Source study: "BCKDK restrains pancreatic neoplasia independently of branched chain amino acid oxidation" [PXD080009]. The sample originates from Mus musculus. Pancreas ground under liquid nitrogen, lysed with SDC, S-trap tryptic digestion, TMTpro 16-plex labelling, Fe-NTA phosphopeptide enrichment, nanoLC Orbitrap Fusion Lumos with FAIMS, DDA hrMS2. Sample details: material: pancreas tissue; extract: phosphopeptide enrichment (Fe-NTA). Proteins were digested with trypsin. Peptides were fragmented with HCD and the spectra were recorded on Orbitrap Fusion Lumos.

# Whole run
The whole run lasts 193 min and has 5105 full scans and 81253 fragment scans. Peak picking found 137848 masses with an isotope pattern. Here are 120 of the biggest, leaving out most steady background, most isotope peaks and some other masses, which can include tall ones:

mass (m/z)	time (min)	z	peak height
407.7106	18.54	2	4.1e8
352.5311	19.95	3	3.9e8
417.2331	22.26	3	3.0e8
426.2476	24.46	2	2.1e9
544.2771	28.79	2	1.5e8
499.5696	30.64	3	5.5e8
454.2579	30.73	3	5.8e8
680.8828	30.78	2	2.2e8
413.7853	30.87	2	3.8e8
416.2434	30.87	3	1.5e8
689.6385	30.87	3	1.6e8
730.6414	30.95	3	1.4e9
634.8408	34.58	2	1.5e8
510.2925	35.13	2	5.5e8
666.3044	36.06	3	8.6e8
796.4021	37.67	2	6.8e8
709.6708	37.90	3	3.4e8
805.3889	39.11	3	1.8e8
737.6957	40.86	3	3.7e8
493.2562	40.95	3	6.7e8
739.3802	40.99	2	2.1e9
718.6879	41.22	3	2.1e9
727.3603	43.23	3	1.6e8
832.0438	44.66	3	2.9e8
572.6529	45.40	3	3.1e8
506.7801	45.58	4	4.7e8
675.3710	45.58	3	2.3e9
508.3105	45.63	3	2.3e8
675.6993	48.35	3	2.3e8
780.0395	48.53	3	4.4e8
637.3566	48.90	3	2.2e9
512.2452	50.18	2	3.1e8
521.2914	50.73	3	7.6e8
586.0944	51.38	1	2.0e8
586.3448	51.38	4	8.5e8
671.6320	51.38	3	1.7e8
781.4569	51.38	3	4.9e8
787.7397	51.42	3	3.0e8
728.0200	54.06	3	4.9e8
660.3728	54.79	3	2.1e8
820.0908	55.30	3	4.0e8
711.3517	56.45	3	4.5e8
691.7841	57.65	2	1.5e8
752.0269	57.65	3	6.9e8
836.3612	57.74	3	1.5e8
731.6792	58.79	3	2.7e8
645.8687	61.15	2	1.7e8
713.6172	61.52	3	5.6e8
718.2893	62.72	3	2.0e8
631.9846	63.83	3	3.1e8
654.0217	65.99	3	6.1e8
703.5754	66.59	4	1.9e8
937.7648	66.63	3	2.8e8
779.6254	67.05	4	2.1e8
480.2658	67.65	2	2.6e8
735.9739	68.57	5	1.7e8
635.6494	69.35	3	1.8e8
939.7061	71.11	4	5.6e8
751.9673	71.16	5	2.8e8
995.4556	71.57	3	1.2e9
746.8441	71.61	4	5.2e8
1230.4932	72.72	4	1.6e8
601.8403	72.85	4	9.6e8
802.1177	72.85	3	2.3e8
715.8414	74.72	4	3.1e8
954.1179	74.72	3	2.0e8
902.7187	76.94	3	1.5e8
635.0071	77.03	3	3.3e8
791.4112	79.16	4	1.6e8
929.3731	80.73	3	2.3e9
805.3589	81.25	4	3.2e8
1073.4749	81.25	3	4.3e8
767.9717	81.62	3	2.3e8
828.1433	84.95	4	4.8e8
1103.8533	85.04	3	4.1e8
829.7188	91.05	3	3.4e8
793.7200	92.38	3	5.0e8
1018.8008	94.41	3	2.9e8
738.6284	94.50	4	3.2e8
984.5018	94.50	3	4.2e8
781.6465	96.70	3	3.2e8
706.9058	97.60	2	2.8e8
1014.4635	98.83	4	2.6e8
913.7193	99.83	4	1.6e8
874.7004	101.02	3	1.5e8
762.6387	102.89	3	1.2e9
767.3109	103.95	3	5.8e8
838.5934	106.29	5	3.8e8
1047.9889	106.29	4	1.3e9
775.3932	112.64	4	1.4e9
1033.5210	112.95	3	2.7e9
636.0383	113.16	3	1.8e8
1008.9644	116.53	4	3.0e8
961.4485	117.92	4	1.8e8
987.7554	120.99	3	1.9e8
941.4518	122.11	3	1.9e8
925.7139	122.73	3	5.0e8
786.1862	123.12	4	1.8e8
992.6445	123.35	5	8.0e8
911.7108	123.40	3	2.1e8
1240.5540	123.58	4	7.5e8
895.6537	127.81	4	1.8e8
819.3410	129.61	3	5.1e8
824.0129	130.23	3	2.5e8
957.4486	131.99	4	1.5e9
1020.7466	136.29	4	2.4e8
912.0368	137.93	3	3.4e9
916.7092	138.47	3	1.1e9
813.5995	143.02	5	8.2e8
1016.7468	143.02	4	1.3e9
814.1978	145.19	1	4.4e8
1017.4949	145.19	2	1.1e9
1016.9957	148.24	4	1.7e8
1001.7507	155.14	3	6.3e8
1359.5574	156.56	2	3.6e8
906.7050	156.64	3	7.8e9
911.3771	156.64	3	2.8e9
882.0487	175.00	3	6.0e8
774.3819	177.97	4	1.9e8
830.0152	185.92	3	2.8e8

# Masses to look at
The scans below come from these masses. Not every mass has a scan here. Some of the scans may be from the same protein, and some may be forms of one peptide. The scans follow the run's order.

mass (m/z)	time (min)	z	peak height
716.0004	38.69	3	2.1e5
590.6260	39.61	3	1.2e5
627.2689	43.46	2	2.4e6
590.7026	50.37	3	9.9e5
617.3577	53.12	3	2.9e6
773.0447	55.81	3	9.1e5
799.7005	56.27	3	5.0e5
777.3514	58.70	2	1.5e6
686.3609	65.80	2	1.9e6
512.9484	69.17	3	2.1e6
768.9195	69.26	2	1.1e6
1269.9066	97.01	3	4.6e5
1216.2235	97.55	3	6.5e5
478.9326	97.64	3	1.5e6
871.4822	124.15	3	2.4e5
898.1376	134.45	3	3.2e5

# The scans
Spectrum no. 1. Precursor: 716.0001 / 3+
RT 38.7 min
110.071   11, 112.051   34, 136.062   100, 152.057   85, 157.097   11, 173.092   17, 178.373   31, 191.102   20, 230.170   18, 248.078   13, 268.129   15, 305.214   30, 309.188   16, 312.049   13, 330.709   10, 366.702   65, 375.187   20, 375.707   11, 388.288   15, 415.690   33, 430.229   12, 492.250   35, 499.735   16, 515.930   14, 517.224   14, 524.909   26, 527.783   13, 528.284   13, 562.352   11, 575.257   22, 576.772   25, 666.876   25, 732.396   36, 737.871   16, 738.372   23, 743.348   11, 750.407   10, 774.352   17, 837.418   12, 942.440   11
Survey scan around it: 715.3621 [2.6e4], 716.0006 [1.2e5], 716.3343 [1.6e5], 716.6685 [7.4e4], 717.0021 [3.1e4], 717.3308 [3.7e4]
Explained peaks: 191.102 [y2], 375.187 [y4], 415.690 [b4(2+)], 499.735 [b6(2+)], 576.772 [b8(2+)], 173.092 [y2-H2O], 309.188 [b3-H3PO4(2+)], 732.396 [b4-H3PO4], 366.702 [b4-H3PO4(2+)], 527.783 [b8-H3PO4(2+)], 737.871 [b12-H3PO4(2+)], 837.418 [b14-H3PO4(2+)], 575.257 [internal PGPHAD], 110.071 [H immonium], 305.214 [cleaved tag], 528.284 [b8-H3PO4(2+) isotope], 738.372 [b12-H3PO4(2+) isotope]
Best match: (+304.21)-RSS(+79.97)DPAPGPHADAQPSTA
Confidence in the match: moderate
Next best: (+304.21)-RS(+79.97)SDPAPGPHADAQPSTA, very weak
The fragments leave the site open.

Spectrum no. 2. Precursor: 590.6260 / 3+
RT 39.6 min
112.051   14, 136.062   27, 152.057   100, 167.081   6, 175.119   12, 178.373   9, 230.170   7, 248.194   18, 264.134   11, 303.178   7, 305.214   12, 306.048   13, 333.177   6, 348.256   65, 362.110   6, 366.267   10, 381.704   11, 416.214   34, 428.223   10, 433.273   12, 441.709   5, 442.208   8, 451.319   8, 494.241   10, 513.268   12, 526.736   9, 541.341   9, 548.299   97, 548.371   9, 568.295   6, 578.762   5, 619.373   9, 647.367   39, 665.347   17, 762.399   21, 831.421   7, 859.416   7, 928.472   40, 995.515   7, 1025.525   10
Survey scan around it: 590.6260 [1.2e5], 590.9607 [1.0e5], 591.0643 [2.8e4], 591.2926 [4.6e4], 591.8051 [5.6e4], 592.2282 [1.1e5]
Explained peaks: 175.119 [y1], 303.178 [y2], 568.295 [y4], 665.347 [y5], 333.177 [y5(2+)], 762.399 [y6], 381.704 [y6(2+)], 433.273 [b1], 548.299 [b2], 647.367 [b3], 831.421 [y7-H3PO4], 416.214 [y7-H3PO4(2+)], 928.472 [y8-H3PO4], 1025.525 [y9-H3PO4], 513.268 [y9-H3PO4(2+)], 619.373 [a3], 362.110 [internal PPS(+79.97)], 305.214 [cleaved tag]
Best match: (+304.21)-QDVPPS(+79.97)PPQHQR
Confidence in the match: very strong

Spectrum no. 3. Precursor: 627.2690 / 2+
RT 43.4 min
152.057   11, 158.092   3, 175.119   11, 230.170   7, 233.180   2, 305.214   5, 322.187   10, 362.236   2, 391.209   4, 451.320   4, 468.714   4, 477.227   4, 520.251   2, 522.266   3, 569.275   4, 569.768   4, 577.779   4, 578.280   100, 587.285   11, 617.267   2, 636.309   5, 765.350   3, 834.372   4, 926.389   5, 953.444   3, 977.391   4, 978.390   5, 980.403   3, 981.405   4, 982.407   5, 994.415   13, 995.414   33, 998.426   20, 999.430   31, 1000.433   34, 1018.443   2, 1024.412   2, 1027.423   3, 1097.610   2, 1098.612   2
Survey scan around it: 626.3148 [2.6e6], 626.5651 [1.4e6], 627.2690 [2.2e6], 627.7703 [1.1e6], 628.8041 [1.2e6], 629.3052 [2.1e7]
Explained peaks: 175.119 [y1], 322.187 [y2], 362.236 [b1], 522.266 [b2], 636.309 [b3], 765.350 [b4], 158.092 [y1-NH3], 391.209 [y3-H3PO4], 520.251 [y4-H3PO4], 834.372 [b5-H3PO4], 578.280 [parent-H3PO4(2+)], 305.214 [cleaved tag]
Best match: (+304.21)-GC(+57.02)NES(+79.97)FR
Confidence in the match: very strong

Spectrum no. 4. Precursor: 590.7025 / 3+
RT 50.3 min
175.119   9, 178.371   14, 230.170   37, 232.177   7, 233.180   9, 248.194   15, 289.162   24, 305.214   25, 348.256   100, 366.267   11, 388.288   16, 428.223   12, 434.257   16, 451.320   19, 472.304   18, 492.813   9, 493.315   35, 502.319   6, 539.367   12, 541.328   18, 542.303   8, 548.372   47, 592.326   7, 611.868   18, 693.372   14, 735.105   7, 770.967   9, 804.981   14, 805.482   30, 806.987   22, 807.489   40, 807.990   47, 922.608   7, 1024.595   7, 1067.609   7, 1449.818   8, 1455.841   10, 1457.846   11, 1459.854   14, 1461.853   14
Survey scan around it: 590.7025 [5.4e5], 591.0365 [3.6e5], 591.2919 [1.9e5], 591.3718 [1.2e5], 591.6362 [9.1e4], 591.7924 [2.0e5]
Explained peaks: 451.320 [y1], 548.372 [y2], 539.367 [y4(2+)], 434.257 [b1], 592.326 [b3], 693.372 [b4], 611.868 [b6(2+)], 305.214 [cleaved tag]
Best match: (+304.21)-EGTTPK(+304.21)PK(+304.21)
Confidence in the match: very strong

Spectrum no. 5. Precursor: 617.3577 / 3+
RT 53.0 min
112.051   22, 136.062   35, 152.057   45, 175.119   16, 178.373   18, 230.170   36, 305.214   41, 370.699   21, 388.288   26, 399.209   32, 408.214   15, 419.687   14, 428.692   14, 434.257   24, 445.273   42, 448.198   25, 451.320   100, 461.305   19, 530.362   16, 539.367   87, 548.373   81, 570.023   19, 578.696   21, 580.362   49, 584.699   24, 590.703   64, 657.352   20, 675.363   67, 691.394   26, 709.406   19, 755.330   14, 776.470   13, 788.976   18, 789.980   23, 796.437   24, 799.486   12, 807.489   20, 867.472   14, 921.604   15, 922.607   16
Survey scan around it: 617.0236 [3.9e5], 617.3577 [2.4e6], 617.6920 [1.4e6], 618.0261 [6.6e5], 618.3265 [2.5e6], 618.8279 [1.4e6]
Against scan 4, this peptide measures about 79.97 Da heavier. The peaks in common include scan 4's b1, y1, y2 and y4(2+).
Explained peaks: 451.320 [y1], 548.373 [y2], 539.367 [y4(2+)], 434.257 [b1], 530.362 [y2-H2O], 675.363 [b4-H3PO4], 755.330 [b4-H2O], 584.699 [parent-H3PO4(3+)], 305.214 [cleaved tag]
Best match: (+304.21)-EGTT(+79.97)PK(+304.21)PK(+304.21)
Confidence in the match: weak
Next best: (+304.21)-EGT(+79.97)TPK(+304.21)PK(+304.21), very weak
The fragments leave the site open.

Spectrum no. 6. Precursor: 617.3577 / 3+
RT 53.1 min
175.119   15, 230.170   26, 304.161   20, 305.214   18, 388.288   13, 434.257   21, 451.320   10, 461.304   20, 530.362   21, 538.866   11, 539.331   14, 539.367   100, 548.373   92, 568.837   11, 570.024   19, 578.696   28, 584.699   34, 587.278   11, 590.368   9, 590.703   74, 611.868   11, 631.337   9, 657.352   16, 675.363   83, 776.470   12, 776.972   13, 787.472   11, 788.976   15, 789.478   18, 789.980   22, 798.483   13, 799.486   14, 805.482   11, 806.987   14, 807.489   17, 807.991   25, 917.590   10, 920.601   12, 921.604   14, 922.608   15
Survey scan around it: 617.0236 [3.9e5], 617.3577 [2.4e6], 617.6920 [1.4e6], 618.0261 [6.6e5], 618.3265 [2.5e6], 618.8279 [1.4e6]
Compared with scan 4, the neutral mass is about 79.97 Da heavier. Shared peaks include scan 4's b1, y1, y2 and y4(2+).
Explained peaks: 451.320 [y1], 548.373 [y2], 539.367 [y4(2+)], 434.257 [b1], 530.362 [y2-H2O], 675.363 [b4-H3PO4], 584.699 [parent-H3PO4(3+)], 305.214 [cleaved tag]
Best match: (+304.21)-EGTT(+79.97)PK(+304.21)PK(+304.21)
Confidence in the match: moderate
Next best: (+304.21)-EGT(+79.97)TPK(+304.21)PK(+304.21), very weak
The fragments leave the site open.

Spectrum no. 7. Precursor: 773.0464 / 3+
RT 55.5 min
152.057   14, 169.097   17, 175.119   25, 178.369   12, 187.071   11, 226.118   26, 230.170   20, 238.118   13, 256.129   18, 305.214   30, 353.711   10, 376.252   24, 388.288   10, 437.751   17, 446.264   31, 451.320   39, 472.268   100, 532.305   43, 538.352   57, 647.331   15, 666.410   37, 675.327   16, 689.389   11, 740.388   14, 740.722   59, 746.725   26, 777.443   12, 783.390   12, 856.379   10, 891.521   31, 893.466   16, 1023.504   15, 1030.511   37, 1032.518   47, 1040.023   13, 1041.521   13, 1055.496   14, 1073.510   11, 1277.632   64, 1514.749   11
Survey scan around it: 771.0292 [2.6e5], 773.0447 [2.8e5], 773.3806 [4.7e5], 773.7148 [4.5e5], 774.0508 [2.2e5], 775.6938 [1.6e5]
Explained peaks: 451.320 [y1], 538.352 [y2], 666.410 [y3], 891.521 [y5], 446.264 [y5(2+)], 376.252 [b1], 856.379 [b5], 777.443 [y4-NH3], 437.751 [y5-NH3(2+)], 532.305 [b3-H3PO4], 1073.510 [b8-H3PO4], 740.388 [parent-H3PO4(3+)], 238.118 [internal PAS-H2O], 256.129 [internal PAS], 305.214 [cleaved tag]
Best match: (+304.21)-ASS(+79.97)PEGEEPASPQQSK(+304.21)
Confidence in the match: strong
Next best: (+304.21)-AS(+79.97)SPEGEEPASPQQSK(+304.21), very weak
The fragments leave the site open.

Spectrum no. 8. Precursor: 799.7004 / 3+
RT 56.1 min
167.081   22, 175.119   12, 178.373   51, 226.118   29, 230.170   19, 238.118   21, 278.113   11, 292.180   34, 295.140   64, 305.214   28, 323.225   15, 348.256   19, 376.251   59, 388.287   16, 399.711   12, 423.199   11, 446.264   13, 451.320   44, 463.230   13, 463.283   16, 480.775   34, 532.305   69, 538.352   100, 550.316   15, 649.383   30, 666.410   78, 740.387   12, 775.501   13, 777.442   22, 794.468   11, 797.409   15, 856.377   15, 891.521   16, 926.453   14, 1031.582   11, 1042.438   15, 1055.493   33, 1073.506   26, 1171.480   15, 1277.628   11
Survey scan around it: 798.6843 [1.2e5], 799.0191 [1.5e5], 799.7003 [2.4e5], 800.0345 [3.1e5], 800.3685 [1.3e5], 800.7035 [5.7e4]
Compared with scan 7, the neutral mass is about 79.96 Da heavier. Shared peaks include scan 7's b1, b5, y1, y2, y3, y5 and y5(2+).
Explained peaks: 451.320 [y1], 538.352 [y2], 666.410 [y3], 794.468 [y4], 891.521 [y5], 446.264 [y5(2+)], 376.251 [b1], 463.283 [b2], 856.377 [b5], 1042.438 [b7], 1171.480 [b8], 649.383 [y3-NH3], 777.442 [y4-NH3], 480.775 [y6-H3PO4(2+)], 1031.582 [y7-H3PO4], 532.305 [b3-H3PO4], 1073.506 [b8-H3PO4], 348.256 [a1], 226.118 [internal PQ], 305.214 [cleaved tag]
Best match: (+304.21)-ASS(+79.97)PEGEEPAS(+79.97)PQQSK(+304.21)
Confidence in the match: very strong

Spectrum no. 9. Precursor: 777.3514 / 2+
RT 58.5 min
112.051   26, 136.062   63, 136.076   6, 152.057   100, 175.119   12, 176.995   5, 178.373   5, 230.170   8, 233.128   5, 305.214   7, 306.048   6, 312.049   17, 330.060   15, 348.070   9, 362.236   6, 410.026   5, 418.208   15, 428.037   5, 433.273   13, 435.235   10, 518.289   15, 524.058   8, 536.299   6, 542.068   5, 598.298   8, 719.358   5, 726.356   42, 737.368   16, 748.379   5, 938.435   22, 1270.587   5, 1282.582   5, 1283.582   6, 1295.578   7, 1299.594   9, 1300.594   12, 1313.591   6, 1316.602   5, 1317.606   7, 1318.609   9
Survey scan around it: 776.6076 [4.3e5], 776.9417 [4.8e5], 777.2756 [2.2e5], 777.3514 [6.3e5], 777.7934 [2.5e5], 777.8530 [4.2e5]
Explained peaks: 175.119 [y1], 435.235 [y3], 598.298 [y4], 726.356 [y5], 938.435 [y7], 362.236 [b1], 418.208 [y3-NH3], 518.289 [b3-H3PO4], 136.076 [Y immonium], 305.214 [cleaved tag]
Best match: (+304.21)-GSS(+79.97)PDQYPYR
Confidence in the match: strong
Next best: (+304.21)-GS(+79.97)SPDQYPYR, very weak
The fragments leave the site open.

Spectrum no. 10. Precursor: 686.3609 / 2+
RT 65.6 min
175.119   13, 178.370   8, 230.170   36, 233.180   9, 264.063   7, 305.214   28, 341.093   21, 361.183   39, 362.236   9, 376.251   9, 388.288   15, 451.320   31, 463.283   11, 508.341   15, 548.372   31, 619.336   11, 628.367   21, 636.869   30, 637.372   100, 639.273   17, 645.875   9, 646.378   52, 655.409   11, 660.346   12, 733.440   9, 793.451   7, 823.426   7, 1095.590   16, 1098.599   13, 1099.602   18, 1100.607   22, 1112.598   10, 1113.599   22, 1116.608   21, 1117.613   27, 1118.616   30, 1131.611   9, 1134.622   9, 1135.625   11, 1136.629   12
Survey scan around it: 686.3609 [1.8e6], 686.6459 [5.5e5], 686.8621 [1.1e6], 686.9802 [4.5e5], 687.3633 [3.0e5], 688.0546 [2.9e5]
Explained peaks: 451.320 [y1], 508.341 [y2], 655.409 [y3], 362.236 [b1], 463.283 [b2], 619.336 [b4-H3PO4], 823.426 [b6-H3PO4], 637.372 [parent-H3PO4(2+)], 305.214 [cleaved tag]
Best match: (+304.21)-GTS(+79.97)SFGK(+304.21)
Confidence in the match: weak
Next best: (+304.21)-GTSS(+79.97)FGK(+304.21), very weak
The fragments leave the site open.

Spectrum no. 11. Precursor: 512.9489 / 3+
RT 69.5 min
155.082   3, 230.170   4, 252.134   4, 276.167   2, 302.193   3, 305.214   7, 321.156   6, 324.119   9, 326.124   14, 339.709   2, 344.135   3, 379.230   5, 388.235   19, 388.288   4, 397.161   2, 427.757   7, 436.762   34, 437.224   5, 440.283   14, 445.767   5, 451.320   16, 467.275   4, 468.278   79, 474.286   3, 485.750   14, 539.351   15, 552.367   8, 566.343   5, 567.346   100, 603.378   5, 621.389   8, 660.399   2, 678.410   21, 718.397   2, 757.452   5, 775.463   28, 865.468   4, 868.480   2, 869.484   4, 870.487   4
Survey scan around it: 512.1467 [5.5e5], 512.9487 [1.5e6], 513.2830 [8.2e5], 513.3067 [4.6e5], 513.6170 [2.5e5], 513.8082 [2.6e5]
Explained peaks: 451.320 [y1], 552.367 [y2], 437.224 [y5(2+)], 485.750 [y6(2+)], 468.278 [b1], 567.346 [b2], 621.389 [y3-H3PO4], 678.410 [y4-H3PO4], 339.709 [y4-H3PO4(2+)], 775.463 [y5-H3PO4], 388.235 [y5-H3PO4(2+)], 436.762 [y6-H3PO4(2+)], 440.283 [a1], 539.351 [a2], 155.082 [internal PG], 252.134 [internal PPG], 305.214 [cleaved tag]
Best match: (+304.21)-YVPPGS(+79.97)TK(+304.21)
Confidence in the match: very strong

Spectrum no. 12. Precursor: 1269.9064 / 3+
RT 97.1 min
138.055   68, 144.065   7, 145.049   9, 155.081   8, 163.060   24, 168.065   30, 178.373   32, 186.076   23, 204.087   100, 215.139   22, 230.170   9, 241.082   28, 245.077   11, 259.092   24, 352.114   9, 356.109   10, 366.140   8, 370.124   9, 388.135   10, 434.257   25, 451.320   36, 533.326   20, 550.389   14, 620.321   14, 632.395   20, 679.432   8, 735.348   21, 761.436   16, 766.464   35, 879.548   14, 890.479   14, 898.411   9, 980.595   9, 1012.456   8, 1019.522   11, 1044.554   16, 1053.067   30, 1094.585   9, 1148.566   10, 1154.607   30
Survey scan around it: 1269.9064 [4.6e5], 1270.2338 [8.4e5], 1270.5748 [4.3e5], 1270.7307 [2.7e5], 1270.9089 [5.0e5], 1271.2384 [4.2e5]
Explained peaks: 451.320 [y1], 550.389 [y2], 679.432 [y3], 766.464 [y4], 879.548 [y5], 980.595 [y6], 434.257 [b1], 620.321 [b3], 735.348 [b4], 898.411 [b5], 1012.456 [b6], 138.055 [HexNAc fragment], 144.065 [HexNAc fragment], 168.065 [HexNAc-2H2O], 186.076 [HexNAc-H2O], 204.087 [HexNAc], 366.140 [HexHexNAc], 1053.067 [Y0(2+)], 1154.607 [Y1(2+)], 215.139 [internal LT]
Best match: (+304.21)-EADDYN(+1702.58)LTISEVK(+304.21)
Confidence in the match: strong

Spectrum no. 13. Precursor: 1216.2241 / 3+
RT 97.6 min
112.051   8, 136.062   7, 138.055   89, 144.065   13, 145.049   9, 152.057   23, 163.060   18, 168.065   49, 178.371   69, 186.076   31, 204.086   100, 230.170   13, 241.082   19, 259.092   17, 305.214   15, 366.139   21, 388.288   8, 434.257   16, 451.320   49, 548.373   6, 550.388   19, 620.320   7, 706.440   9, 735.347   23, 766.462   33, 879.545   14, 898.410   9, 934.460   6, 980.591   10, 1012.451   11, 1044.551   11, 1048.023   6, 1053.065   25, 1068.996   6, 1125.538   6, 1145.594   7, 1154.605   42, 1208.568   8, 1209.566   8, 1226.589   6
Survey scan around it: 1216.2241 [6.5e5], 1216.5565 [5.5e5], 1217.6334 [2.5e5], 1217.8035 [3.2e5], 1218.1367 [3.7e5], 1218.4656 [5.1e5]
Explained peaks: 451.320 [y1], 550.388 [y2], 766.462 [y4], 879.545 [y5], 980.591 [y6], 434.257 [b1], 620.320 [b3], 735.347 [b4], 898.410 [b5], 1012.451 [b6], 1125.538 [b7], 1226.589 [b8], 1208.568 [b8-H2O], 1209.566 [b8-NH3], 138.055 [HexNAc fragment], 144.065 [HexNAc fragment], 168.065 [HexNAc-2H2O], 186.076 [HexNAc-H2O], 204.086 [HexNAc], 366.139 [HexHexNAc], 1053.065 [Y0(2+)], 1154.605 [Y1(2+)], 305.214 [cleaved tag]
Best match: (+304.21)-EADDYN(+1540.53)LTISEVK(+304.21) isolated at M+1
Confidence in the match: strong

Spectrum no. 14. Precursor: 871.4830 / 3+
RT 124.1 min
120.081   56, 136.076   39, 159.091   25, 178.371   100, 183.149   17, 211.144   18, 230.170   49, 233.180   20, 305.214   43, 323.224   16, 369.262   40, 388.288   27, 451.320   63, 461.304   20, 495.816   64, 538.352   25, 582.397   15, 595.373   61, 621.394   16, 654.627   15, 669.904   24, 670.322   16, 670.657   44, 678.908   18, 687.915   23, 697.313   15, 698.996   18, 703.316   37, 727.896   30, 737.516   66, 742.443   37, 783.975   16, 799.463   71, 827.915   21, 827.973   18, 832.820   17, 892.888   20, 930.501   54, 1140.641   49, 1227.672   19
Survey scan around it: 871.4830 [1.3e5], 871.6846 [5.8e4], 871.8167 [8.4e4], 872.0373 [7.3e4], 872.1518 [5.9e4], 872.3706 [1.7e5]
Explained peaks: 451.320 [y1], 538.352 [y2], 595.373 [y3], 742.443 [y4], 799.463 [y5], 930.501 [y6], 1140.641 [y8], 1227.672 [y9], 737.516 [b1], 369.262 [b1(2+)], 461.304 [b3(2+)], 495.816 [b4-H3PO4(2+)], 687.915 [b8-H3PO4(2+)], 727.896 [b8-H2O(2+)], 183.149 [internal PL-CO], 211.144 [internal PL], 120.081 [F immonium], 305.214 [cleaved tag]
Best match: (+304.21)-K(+304.21)PSS(+79.97)PSLSPLMGFGSK(+304.21)
Confidence in the match: very strong

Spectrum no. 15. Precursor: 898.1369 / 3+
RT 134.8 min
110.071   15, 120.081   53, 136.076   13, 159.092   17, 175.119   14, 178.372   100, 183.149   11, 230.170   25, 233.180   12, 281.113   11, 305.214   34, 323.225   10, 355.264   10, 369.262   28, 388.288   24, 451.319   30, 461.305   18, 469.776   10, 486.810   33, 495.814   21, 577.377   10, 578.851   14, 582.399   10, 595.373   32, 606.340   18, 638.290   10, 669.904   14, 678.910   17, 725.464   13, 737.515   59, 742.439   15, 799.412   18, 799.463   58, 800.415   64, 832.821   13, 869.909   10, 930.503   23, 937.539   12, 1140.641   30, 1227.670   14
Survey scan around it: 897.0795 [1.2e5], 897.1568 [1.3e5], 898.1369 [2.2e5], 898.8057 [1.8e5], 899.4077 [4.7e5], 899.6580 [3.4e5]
Against scan 14, this peptide measures about 79.96 Da heavier. Shared peaks include that scan's b1(2+), b3(2+), y1, y3, y4, y5, y6 and y8.
Explained peaks: 451.319 [y1], 595.373 [y3], 742.439 [y4], 799.463 [y5], 930.503 [y6], 1140.641 [y8], 737.515 [b1], 369.262 [b1(2+)], 461.305 [b3(2+)], 495.814 [b4-H3PO4(2+)], 120.081 [F immonium], 305.214 [cleaved tag]
Best match: (+304.21)-K(+304.21)PSS(+79.97)PSLS(+79.97)PLMGFGSK(+304.21)
Confidence in the match: weak
Next best: (+304.21)-K(+304.21)PSS(+79.97)PS(+79.97)LSPLMGFGSK(+304.21), very weak
The fragments leave the site open.

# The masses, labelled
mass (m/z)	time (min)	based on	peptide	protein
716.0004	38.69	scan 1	(+304.21)-RSS(+79.97)DPAPGPHADAQPSTA (site uncertain)	Pard3b
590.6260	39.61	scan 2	(+304.21)-QDVPPS(+79.97)PPQHQR	Pard3b
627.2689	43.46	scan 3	(+304.21)-GC(+57.02)NES(+79.97)FR	Pard3b (or a close relative)
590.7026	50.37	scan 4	(+304.21)-EGTTPK(+304.21)PK(+304.21)	Rpl37
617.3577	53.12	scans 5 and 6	(+304.21)-EGTT(+79.97)PK(+304.21)PK(+304.21) (site uncertain)	Rpl37
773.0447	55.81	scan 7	(+304.21)-ASS(+79.97)PEGEEPASPQQSK(+304.21) (site uncertain)	Pard3b
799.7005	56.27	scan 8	(+304.21)-ASS(+79.97)PEGEEPAS(+79.97)PQQSK(+304.21)	Pard3b
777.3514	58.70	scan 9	(+304.21)-GSS(+79.97)PDQYPYR (site uncertain)	Pard3b
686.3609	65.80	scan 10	(+304.21)-GTS(+79.97)SFGK(+304.21) (only a guess)	Rpl37, if the peptide is right
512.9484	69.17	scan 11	(+304.21)-YVPPGS(+79.97)TK(+304.21)	Muc1
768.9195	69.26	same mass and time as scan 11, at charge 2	(+304.21)-YVPPGS(+79.97)TK(+304.21)	Muc1
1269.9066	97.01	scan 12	(+304.21)-EADDYN(+1702.58)LTISEVK(+304.21)	Muc1
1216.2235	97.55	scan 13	(+304.21)-EADDYN(+1540.53)LTISEVK(+304.21) isolated at M+1	Muc1
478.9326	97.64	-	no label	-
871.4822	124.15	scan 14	(+304.21)-K(+304.21)PSS(+79.97)PSLSPLMGFGSK(+304.21)	Pard3b
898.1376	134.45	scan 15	(+304.21)-K(+304.21)PSS(+79.97)PSLS(+79.97)PLMGFGSK(+304.21) (site uncertain)	Pard3b

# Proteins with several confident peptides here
- Scans 1, 2, 3, 7, 8, 9, 14 and 15: 6 peptides of Partitioning defective 3 homolog B (Pard3b, Q9CSB4). These scans cover residues 139-156, 336-351, 361-376, 776-782, 1155-1166 and 1180-1189 of its 1203 residues. 1 of the peptides could also come from a close relative.
- Scans 11, 12 and 13: 2 peptides of Mucin-1 (Muc1, Q02496). These scans cover residues 503-515 and 593-600 of its 630 residues.